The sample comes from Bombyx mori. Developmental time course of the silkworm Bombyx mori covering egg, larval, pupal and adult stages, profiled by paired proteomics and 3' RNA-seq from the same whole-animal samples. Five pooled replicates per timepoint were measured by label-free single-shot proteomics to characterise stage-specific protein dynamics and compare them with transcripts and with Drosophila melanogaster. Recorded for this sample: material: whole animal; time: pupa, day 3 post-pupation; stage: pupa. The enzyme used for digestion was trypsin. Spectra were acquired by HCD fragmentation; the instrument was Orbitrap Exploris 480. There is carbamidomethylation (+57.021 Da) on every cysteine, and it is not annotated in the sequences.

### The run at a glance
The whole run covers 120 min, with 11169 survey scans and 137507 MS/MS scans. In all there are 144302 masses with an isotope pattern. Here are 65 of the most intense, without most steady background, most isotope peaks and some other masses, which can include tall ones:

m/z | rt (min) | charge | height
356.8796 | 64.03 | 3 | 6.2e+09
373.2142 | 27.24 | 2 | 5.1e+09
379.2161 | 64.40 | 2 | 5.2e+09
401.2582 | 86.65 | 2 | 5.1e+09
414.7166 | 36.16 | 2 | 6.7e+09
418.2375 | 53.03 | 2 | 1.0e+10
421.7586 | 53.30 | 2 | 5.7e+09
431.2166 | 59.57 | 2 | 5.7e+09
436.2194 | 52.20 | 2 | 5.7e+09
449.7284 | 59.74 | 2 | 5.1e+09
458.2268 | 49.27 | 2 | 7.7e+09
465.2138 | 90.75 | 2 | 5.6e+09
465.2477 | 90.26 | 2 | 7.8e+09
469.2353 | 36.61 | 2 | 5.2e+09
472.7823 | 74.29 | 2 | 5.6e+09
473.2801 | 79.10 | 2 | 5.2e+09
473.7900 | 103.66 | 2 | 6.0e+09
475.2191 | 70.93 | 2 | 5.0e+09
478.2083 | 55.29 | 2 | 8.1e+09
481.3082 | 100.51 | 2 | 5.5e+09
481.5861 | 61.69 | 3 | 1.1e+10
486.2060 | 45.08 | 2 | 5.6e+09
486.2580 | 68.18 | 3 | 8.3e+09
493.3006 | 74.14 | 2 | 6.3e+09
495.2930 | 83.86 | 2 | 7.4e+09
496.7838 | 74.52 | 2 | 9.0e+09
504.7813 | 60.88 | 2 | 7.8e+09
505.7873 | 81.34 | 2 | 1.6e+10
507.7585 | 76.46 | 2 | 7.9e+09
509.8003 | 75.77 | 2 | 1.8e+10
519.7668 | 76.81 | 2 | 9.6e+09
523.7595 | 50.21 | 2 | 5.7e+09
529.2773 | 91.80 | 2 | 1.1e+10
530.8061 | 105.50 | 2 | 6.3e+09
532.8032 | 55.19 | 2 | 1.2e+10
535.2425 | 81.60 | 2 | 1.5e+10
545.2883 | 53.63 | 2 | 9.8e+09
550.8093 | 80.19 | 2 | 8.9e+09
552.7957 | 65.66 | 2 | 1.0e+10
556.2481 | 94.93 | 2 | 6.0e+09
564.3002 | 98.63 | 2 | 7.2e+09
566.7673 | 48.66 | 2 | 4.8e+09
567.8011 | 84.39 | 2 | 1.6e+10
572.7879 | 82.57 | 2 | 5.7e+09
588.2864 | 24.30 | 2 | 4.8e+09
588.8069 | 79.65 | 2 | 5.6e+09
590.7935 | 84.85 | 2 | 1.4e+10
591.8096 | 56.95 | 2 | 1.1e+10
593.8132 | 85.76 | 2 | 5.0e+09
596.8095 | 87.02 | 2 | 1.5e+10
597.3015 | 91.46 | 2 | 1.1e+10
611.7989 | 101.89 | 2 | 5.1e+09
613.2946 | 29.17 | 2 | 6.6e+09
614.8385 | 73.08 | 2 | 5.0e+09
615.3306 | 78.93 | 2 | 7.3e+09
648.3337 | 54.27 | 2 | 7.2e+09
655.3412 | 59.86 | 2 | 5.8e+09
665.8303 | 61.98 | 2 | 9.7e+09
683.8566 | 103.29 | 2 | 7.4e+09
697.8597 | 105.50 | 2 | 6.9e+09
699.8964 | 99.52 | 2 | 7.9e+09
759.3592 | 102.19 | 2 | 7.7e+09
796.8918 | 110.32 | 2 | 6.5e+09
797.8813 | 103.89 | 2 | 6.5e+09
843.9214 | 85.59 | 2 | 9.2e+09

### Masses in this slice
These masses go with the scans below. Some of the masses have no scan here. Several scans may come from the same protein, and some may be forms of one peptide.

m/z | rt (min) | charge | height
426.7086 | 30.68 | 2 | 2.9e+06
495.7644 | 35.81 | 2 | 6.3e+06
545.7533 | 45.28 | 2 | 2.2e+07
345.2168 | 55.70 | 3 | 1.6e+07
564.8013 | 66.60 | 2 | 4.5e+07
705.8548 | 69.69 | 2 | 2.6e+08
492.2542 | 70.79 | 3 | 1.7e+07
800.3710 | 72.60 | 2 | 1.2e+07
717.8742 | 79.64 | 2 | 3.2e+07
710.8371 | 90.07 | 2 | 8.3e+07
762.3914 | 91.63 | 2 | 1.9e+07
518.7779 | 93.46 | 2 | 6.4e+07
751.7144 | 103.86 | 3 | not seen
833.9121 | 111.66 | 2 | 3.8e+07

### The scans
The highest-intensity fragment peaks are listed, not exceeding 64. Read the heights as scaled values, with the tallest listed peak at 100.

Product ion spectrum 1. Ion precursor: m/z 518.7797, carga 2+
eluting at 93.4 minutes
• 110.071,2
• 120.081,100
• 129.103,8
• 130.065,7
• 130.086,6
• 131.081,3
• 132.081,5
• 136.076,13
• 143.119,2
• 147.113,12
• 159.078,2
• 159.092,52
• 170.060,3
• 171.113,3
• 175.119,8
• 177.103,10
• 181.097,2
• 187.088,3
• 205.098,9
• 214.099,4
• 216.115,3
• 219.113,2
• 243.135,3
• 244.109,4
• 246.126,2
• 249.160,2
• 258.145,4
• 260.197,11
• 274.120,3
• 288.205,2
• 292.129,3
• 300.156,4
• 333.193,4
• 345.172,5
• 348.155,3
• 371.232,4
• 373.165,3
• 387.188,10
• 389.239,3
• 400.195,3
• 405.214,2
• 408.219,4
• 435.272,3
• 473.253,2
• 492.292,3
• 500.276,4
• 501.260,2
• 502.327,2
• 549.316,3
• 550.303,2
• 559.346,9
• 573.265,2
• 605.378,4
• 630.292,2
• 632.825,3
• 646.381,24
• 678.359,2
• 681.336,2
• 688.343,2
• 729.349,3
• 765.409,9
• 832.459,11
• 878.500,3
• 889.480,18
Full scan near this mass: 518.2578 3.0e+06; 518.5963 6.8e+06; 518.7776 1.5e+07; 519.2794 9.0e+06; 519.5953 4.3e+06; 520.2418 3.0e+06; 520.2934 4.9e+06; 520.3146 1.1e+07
Top hit: FGWSGLEIK (99%)
Protein: Multiple inositol polyphosphate phosphatase 1 (A0A8R2AWW1)
Ion assignments: 120.08 Imm-F, 159.09 Imm-W, 646.38 y(6), 889.48 y(8), 147.11 y(1), 260.20 y(2), 832.46 y(7), 177.10 a(2), 387.19 internal-SGLE, 559.35 y(5), 205.10 b(2), 129.10 y(1)-H2O, 130.09 y(1)-NH3, 300.16 internal-GLE, 408.22 y(7)-NH3 2+, 244.11 internal-GW, 258.15 internal-SGL, 371.23 y(3)-H2O, 171.11 internal-GL, 389.24 y(3), 187.09 b(2)-H2O, 274.12 internal-WS, 243.14 internal-LE, 373.17 b(3)-H2O, 216.12 internal-GW-CO, 502.33 y(4), 246.13 internal-WS-CO, 143.12 internal-GL-CO

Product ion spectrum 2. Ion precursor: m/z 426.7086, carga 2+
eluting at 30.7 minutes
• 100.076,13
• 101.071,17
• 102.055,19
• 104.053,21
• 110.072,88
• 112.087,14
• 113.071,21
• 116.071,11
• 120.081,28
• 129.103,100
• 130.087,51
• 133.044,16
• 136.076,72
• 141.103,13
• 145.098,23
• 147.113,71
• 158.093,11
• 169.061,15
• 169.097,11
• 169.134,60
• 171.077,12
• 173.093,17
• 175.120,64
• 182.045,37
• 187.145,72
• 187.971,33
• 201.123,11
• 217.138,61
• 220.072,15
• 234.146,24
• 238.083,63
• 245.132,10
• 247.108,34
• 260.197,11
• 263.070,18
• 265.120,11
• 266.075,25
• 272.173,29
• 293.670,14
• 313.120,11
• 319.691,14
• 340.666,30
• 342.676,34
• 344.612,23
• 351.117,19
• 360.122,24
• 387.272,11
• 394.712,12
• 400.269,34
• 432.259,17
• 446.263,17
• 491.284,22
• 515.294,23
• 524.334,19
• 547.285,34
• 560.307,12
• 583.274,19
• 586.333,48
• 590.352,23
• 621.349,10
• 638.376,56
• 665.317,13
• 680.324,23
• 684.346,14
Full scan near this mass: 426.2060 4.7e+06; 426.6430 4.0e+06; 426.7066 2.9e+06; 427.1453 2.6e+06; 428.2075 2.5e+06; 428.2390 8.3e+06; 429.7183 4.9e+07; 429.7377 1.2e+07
Top hit: ATPSDFSK (60%) / EYNDALK (10%)
The fragments do not clearly separate these candidates.
Protein: non-specific serine/threonine protein kinase (A0A8R2DJX3), if the peptide is right
Ion assignments for the leading candidate: 129.10 y(1)-H2O, 147.11 y(1), 130.09 y(1)-NH3, 340.67 y(6) 2+, 120.08 Imm-F, 234.15 y(2), 680.32 y(6), 145.10 a(2), 583.27 y(5), 173.09 b(2)

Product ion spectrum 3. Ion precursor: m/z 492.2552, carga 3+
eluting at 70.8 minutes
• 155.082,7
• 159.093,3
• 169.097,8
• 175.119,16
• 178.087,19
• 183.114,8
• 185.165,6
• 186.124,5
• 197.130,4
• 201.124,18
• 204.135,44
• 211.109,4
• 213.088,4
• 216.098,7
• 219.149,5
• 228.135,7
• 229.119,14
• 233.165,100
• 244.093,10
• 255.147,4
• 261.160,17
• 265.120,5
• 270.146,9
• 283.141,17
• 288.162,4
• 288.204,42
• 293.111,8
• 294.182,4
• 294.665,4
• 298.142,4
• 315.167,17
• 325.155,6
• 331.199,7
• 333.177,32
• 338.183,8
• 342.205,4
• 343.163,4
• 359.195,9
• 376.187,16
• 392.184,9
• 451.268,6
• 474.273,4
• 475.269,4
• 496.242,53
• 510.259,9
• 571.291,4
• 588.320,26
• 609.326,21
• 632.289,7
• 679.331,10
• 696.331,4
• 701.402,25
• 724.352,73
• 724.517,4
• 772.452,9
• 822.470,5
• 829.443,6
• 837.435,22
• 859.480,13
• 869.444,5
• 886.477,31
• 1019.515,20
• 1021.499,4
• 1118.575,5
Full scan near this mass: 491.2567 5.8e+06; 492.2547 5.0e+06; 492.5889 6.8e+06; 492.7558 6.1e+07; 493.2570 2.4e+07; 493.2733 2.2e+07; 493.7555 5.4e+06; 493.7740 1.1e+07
Top hit: INEVCSALHLYR (99%)
Protein: Multiple inositol polyphosphate phosphatase 1 (A0A8R2AWW1)
Ion assignments: 588.32 y(4), 701.40 y(5), 1019.52 y(8), 175.12 y(1), 859.48 y(7), 510.26 y(8) 2+, 772.45 y(6), 338.18 y(2), 228.14 b(2), 451.27 y(3), 1118.58 y(9), 294.67 y(4) 2+, 211.11 b(2)-NH3, 571.29 y(4)-NH3

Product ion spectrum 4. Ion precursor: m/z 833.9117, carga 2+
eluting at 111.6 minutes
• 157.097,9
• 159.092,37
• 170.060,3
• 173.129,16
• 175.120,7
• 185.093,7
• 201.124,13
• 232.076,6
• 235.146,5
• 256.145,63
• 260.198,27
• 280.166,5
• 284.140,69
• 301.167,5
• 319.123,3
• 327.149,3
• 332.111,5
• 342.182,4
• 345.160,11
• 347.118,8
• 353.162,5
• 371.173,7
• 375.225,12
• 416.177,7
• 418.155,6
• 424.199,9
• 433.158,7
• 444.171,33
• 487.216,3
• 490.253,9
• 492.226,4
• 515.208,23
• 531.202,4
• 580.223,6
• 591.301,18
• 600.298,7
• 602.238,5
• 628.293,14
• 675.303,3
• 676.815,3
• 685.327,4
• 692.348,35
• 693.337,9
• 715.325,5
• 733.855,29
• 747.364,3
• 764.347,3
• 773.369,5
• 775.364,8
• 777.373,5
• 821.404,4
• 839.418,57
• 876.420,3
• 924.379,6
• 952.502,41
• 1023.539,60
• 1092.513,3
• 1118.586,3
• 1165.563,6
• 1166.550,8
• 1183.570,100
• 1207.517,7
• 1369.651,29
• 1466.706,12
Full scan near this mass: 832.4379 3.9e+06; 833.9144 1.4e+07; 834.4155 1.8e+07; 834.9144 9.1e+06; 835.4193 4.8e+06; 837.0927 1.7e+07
Top hit: ISPWCALFTTDDLK (99%)
Protein: Multiple inositol polyphosphate phosphatase 1 (A0A8R2AWW1)
Ion assignments: 1183.57 y(10), 284.14 internal-PW, 256.15 internal-PW-CO, 1023.54 y(9), 839.42 y(7), 952.50 y(8), 159.09 Imm-W, 692.35 y(6), 444.17 internal-PWC, 733.86 y(12) 2+, 1369.65 y(11), 260.20 y(2), 515.21 internal-PWCA, 591.30 y(5), 173.13 a(2), 628.29 internal-PWCAL, 201.12 b(2), 375.23 y(3), 1466.71 y(12), 345.16 internal-CAL, 157.10 internal-SP-CO, 490.25 y(4), 347.12 internal-WC, 1166.55 y(10)-NH3, 775.36 internal-PWCALF, 371.17 internal-SPW, 185.09 internal-SP, 433.16 internal-TTDD, 1165.56 y(10)-H2O, 418.16 internal-WCA, 232.08 internal-CA, 715.33 b(6), 353.16 internal-SPW-H2O, 280.17 b(3)-H2O, 777.37 y(13) 2+, 332.11 internal-TDD, 685.33 y(11) 2+, 492.23 internal-CALF, 821.40 y(7)-H2O, 531.20 internal-SPWC, 676.82 y(11)-NH3 2+, 319.12 internal-WC-CO

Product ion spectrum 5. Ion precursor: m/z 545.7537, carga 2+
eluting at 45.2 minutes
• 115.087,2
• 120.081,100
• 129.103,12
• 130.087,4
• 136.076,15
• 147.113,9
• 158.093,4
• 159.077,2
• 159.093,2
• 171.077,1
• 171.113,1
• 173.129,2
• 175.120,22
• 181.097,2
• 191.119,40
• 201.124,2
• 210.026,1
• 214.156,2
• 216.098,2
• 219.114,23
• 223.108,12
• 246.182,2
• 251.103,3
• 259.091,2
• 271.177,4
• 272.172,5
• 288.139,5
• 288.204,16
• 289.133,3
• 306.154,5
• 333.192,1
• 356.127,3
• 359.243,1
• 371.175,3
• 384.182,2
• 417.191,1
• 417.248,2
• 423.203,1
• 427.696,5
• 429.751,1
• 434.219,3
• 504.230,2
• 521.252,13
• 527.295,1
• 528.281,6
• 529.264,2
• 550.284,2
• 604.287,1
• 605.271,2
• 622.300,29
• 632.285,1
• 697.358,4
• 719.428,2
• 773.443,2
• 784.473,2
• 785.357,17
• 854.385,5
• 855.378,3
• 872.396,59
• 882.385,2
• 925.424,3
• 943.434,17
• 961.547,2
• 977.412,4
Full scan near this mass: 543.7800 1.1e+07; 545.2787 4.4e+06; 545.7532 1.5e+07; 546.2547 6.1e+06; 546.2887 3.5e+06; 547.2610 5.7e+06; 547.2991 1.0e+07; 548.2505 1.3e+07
Top hit: FASYTSQMR (99%)
Protein: TAR DNA-binding protein 43 (101737436, A0A8R1WIN6)
Ion assignments: 120.08 Imm-F, 872.40 y(7), 191.12 a(2), 622.30 y(5), 219.11 b(2), 175.12 y(1), 943.43 y(8), 136.08 Imm-Y, 521.25 y(4), 223.11 internal-SY-CO, 427.70 y(7)-H2O 2+, 854.39 y(7)-H2O, 288.14 b(3)-H2O, 158.09 y(1)-NH3, 925.42 y(8)-H2O, 251.10 internal-SY, 434.22 y(3), 289.13 y(2)-NH3, 159.08 internal-AS, 384.18 y(6)-H2O 2+, 605.27 y(5)-NH3, 504.23 y(4)-NH3, 216.10 internal-SQ, 417.19 y(3)-NH3, 604.29 y(5)-H2O

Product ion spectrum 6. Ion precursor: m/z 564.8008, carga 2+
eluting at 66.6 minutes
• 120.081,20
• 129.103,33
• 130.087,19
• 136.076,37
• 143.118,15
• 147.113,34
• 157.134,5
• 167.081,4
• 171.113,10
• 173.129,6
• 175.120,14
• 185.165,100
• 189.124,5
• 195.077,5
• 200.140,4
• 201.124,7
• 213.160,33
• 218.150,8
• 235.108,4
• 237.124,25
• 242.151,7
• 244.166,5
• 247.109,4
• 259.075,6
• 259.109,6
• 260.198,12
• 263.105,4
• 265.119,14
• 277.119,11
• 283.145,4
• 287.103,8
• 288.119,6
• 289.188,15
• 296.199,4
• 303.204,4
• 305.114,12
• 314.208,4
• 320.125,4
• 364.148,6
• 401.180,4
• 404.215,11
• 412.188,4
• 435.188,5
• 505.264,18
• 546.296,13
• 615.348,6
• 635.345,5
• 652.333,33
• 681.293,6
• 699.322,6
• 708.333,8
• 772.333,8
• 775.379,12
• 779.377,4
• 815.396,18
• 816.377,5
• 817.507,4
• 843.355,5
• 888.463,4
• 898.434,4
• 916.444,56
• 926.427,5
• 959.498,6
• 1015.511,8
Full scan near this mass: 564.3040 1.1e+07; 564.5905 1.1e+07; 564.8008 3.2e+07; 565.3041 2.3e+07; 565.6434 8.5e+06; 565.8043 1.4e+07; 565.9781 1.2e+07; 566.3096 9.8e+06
Top hit: IVTYFTDAAK (99%)
Protein: Multiple inositol polyphosphate phosphatase 1 (A0A8R2AWW1)
Ion assignments: 185.17 a(2), 916.44 y(8), 136.08 Imm-Y, 147.11 y(1), 213.16 b(2), 129.10 y(1)-H2O, 652.33 y(6), 237.12 internal-TY-CO, 120.08 Imm-F, 130.09 y(1)-NH3, 505.26 y(5), 815.40 y(7), 289.19 y(3), 265.12 internal-TY, 404.22 y(4), 1015.51 y(9), 218.15 y(2), 201.12 y(2)-NH3, 364.15 internal-FTD, 288.12 internal-TDA, 435.19 internal-FTDA, 314.21 b(3), 200.14 y(2)-H2O, 247.11 internal-TY-H2O, 296.20 b(3)-H2O, 412.19 internal-TYF, 898.43 y(8)-H2O
Probable co-eluting peptide: GIALCGLNSPK (2+), giving 171.11 b(2), 242.15 b(3), 244.17 y(2), 615.35 y(6), 775.38 y(7), 888.46 y(8), 959.50 y(9)

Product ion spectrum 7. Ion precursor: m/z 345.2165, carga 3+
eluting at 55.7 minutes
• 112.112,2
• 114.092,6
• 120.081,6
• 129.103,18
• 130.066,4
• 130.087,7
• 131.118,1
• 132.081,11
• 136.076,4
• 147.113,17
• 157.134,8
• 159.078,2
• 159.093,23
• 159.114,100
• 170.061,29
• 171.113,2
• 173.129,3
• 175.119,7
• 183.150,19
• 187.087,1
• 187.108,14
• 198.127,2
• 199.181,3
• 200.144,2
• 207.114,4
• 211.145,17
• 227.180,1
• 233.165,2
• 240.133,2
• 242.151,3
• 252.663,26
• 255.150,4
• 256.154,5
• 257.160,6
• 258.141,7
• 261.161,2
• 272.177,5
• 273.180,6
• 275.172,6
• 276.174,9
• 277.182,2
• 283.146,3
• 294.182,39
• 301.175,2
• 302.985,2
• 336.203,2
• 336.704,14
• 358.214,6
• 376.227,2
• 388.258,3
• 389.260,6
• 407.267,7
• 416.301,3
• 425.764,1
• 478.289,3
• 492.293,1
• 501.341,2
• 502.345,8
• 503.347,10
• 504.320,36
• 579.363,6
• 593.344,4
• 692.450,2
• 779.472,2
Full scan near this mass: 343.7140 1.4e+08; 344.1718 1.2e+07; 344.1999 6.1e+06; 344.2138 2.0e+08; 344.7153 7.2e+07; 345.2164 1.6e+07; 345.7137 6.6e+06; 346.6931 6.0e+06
Top hit: LLDLYRIK (65%)
Protein: RNA-directed DNA polymerase (A0A8R2R1E0), if the peptide is right
Ion assignments: 129.10 y(1)-H2O, 147.11 y(1), 130.09 y(1)-NH3, 579.36 y(4), 136.08 Imm-Y, 416.30 y(3), 199.18 a(2), 692.45 y(5), 200.14 y(3)-NH3 2+, 227.18 b(2)

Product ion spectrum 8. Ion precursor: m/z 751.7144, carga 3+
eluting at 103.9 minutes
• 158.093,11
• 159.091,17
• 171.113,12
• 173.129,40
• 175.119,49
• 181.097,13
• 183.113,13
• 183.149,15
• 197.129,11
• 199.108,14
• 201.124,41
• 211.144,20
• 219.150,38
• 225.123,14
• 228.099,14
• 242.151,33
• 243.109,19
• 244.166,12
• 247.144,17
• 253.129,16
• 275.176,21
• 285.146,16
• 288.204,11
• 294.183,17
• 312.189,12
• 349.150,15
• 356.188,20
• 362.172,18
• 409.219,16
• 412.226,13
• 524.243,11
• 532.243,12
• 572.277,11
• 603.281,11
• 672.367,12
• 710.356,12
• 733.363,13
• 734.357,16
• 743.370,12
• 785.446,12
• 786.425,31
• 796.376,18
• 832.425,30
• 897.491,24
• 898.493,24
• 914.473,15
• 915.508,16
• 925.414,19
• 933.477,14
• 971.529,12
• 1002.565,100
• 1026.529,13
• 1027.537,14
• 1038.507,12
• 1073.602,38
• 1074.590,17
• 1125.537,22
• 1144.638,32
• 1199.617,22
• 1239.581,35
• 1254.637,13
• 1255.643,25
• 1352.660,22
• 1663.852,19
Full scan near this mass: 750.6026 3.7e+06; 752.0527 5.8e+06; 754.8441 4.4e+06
Top hit: LQNAYPTLLNSLESHYSFR (99%)
Protein: Multiple inositol polyphosphate phosphatase 1 (A0A8R2AWW1)
Ion assignments: 175.12 y(1), 1239.58 y(10), 242.15 b(2), 832.43 y(14) 2+, 1352.66 y(11), 1125.54 y(9), 356.19 b(3), 925.41 y(7), 1663.85 y(14), 796.38 y(6), 362.17 internal-YPT, 409.22 y(3), 349.15 internal-NAY, 225.12 b(2)-NH3, 733.36 y(12) 2+, 1038.51 y(8), 572.28 y(4), 158.09 y(1)-NH3

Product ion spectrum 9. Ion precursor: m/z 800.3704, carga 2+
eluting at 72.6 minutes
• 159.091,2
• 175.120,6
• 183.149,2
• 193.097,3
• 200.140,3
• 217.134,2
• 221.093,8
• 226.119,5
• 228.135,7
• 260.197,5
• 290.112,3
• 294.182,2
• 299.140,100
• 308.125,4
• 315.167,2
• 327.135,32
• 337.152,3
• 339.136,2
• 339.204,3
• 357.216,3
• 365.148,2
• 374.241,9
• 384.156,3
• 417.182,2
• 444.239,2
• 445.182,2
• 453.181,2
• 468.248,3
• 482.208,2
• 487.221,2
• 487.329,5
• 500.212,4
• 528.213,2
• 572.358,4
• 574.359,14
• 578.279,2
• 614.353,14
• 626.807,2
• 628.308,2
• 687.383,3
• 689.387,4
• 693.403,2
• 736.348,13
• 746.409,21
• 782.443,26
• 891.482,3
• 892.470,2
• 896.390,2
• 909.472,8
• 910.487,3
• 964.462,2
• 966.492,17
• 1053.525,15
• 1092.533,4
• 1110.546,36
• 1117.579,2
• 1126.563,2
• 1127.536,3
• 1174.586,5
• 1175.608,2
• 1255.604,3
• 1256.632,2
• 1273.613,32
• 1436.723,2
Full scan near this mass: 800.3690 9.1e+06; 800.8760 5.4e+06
Top hit: YYYGSGYGDSLNIK (99%)
Protein: Multiple inositol polyphosphate phosphatase 1 (A0A8R2AWW1)
Ion assignments: 299.14 a(2), 1110.55 y(11), 1273.61 y(12), 327.14 b(2), 746.41 y(7), 966.49 y(9), 1053.53 y(10), 574.36 y(5), 374.24 y(3), 221.09 internal-YG, 909.47 y(8), 228.14 internal-LN, 487.33 y(4), 260.20 y(2), 689.39 y(6), 1092.53 y(11)-H2O, 308.13 internal-YGS, 384.16 internal-YYG, 357.22 y(3)-NH3, 193.10 internal-YG-CO, 290.11 internal-YGS-H2O, 1255.60 y(12)-H2O, 200.14 internal-LN-CO, 628.31 y(12)-H2O 2+, 365.15 internal-YGSG, 315.17 internal-SLN

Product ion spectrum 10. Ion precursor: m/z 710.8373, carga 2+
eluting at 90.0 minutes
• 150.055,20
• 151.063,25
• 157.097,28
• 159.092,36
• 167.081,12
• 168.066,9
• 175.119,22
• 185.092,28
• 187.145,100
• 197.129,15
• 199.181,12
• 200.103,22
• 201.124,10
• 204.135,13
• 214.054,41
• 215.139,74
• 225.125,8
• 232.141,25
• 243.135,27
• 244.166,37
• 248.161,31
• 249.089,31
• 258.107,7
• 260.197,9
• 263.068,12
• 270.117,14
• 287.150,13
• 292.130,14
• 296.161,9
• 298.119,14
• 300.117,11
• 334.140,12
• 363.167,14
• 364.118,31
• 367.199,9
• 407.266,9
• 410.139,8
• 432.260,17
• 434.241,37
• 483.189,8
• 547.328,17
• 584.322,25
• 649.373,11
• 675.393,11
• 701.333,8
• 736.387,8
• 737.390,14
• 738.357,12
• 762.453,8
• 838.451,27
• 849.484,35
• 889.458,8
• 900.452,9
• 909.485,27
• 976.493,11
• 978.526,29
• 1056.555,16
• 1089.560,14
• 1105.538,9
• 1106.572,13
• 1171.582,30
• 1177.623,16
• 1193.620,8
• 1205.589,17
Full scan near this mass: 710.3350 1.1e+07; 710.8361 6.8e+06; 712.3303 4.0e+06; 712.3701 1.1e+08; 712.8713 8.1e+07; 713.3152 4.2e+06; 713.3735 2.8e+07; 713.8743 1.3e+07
Top hit: QWESGTFPGWPK as its M+1 isotope (55%) / Q(+0.98)WESGTFPGWPK (10%)
Either deamidation, or the instrument picked a heavier isotope.
Protein: Matrin-type domain-containing protein (A0A8R1WJT4), if the peptide is right
Ion assignments for the leading candidate: 244.17 y(2), 159.09 Imm-W, 584.32 y(5), 298.12 b(2)-NH3, 287.15 a(2), 976.49 y(9), 1105.54 y(10), 889.46 y(8), 701.33 p-H2O 2+

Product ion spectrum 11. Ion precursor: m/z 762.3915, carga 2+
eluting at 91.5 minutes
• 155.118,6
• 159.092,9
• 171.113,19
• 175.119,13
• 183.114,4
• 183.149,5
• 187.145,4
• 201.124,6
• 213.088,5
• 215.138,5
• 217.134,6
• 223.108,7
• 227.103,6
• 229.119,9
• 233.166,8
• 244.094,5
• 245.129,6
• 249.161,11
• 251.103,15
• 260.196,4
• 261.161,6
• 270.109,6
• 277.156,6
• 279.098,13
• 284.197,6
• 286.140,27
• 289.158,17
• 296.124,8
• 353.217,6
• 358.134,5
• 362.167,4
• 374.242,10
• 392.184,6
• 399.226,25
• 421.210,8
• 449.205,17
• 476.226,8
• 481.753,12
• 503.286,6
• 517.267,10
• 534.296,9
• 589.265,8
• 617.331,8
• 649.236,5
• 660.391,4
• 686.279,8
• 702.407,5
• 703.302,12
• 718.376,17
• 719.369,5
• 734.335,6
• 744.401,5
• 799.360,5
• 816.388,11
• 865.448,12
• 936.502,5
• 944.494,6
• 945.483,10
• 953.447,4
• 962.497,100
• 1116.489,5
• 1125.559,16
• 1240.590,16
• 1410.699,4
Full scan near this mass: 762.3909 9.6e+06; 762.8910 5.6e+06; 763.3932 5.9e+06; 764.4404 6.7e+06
Top hit: LGIDYPFTNENIK (99%)
Protein: Multiple inositol polyphosphate phosphatase 1 (A0A8R2AWW1)
Ion assignments: 962.50 y(8), 286.14 internal-GID, 399.23 b(4), 171.11 b(2), 718.38 y(6), 449.21 internal-GIDY, 1125.56 y(9), 1240.59 y(10), 251.10 internal-DY-CO, 279.10 internal-DY, 481.75 y(8) 2+, 865.45 y(7), 374.24 y(3), 229.12 internal-ID, 617.33 y(5), 589.27 internal-PFTNE, 392.18 internal-IDY, 944.49 y(8)-H2O, 245.13 internal-PF, 284.20 b(3), 201.12 internal-ID-CO, 217.13 internal-PF-CO, 503.29 y(4), 244.09 internal-NE, 260.20 y(2), 1410.70 y(12)

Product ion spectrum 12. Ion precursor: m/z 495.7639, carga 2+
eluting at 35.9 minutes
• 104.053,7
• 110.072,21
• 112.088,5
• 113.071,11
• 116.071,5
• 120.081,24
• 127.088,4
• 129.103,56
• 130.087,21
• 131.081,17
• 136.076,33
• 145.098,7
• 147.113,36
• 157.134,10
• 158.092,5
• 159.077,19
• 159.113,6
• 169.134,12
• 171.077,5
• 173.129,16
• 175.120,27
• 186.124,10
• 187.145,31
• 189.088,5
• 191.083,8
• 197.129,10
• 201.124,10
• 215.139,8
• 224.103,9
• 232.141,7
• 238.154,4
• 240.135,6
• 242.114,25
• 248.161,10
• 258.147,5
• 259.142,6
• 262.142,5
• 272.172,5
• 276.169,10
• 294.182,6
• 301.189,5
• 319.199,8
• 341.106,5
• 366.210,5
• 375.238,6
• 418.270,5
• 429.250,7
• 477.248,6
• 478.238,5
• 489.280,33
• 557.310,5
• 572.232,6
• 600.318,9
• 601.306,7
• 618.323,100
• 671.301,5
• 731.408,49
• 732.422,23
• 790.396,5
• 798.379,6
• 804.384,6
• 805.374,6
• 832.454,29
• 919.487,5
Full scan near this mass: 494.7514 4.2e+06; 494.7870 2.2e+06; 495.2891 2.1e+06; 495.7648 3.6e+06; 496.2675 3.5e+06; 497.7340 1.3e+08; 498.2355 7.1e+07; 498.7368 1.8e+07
Top hit: ASTIENVTR (99%)
Protein: Matrin-type domain-containing protein (A0A8R1WJT4)
Ion assignments: 618.32 y(5), 731.41 y(6), 489.28 y(4), 832.45 y(7), 175.12 y(1), 242.11 b(3)-H2O, 159.08 b(2), 131.08 a(2), 276.17 y(2), 600.32 y(5)-H2O, 375.24 y(3), 259.14 y(2)-NH3, 158.09 y(1)-NH3, 919.49 y(8), 112.09 Imm-R-NH3, 366.21 y(6) 2+

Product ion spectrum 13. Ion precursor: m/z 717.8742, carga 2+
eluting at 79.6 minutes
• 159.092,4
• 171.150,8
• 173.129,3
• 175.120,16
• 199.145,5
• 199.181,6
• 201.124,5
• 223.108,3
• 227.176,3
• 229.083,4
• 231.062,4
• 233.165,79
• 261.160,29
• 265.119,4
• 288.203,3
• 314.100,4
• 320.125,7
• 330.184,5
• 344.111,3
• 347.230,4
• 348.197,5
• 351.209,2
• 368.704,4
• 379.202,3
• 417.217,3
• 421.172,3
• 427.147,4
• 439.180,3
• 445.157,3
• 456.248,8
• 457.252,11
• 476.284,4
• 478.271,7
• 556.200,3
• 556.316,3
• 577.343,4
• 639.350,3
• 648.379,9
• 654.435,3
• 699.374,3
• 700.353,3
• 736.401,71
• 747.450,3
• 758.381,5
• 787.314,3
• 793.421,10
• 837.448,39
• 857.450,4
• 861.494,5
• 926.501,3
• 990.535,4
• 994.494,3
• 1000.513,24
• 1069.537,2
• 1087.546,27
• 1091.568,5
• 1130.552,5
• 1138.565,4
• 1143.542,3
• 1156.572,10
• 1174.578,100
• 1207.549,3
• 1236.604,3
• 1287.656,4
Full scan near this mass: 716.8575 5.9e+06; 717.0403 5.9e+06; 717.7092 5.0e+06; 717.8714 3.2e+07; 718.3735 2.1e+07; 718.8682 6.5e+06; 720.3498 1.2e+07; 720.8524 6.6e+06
Top hit: FLSSYTPYSTIR (90%)
Protein: Multiple inositol polyphosphate phosphatase 1 (A0A8R2AWW1)
Ion assignments: 1174.58 y(10), 233.17 a(2), 736.40 y(6), 837.45 y(7), 261.16 b(2), 1087.55 y(9), 1000.51 y(8), 175.12 y(1), 1156.57 y(10)-H2O, 201.12 internal-LS, 348.20 b(3), 330.18 b(3)-H2O, 368.70 y(6) 2+, 1287.66 y(11), 476.28 y(4), 265.12 internal-YT, 639.35 y(5), 288.20 y(2), 417.22 b(4)-H2O, 173.13 internal-LS-CO, 1069.54 y(9)-H2O

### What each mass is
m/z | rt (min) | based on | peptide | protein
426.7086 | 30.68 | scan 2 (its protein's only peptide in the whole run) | ATPSDFSK (uncertain) | non-specific serine/threonine protein kinase (A0A8R2DJX3), if the peptide is right (rests on one peptide)
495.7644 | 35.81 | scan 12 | ASTIENVTR | Matrin-type domain-containing protein (A0A8R1WJT4)
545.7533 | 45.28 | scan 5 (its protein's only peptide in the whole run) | FASYTSQMR | TAR DNA-binding protein 43 (A0A8R1WIN6) (rests on one peptide)
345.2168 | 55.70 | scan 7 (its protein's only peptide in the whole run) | LLDLYRIK (uncertain) | RNA-directed DNA polymerase (A0A8R2R1E0), if the peptide is right (rests on one peptide)
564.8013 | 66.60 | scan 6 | IVTYFTDAAK | Multiple inositol polyphosphate phosphatase 1 (A0A8R2AWW1)
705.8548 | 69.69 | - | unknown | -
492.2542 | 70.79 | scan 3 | INEVCSALHLYR | Multiple inositol polyphosphate phosphatase 1 (A0A8R2AWW1)
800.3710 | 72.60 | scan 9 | YYYGSGYGDSLNIK | Multiple inositol polyphosphate phosphatase 1 (A0A8R2AWW1)
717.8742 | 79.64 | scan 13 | FLSSYTPYSTIR | Multiple inositol polyphosphate phosphatase 1 (A0A8R2AWW1)
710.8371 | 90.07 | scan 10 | QWESGTFPGWPK as its M+1 isotope (uncertain) | Matrin-type domain-containing protein (A0A8R1WJT4), if the peptide is right
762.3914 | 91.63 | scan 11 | LGIDYPFTNENIK | Multiple inositol polyphosphate phosphatase 1 (A0A8R2AWW1)
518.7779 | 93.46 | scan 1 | FGWSGLEIK | Multiple inositol polyphosphate phosphatase 1 (A0A8R2AWW1)
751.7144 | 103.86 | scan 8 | LQNAYPTLLNSLESHYSFR | Multiple inositol polyphosphate phosphatase 1 (A0A8R2AWW1)
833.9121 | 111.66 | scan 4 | ISPWCALFTTDDLK | Multiple inositol polyphosphate phosphatase 1 (A0A8R2AWW1)

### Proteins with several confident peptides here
- Scans 1, 3, 4, 6, 8, 9, 11 and 13: 8 peptides of Multiple inositol polyphosphate phosphatase 1 (A0A8R2AWW1). These scans cover residues 32-43, 140-158, 235-247, 255-277, 287-300 and 324-345 of its 428 residues.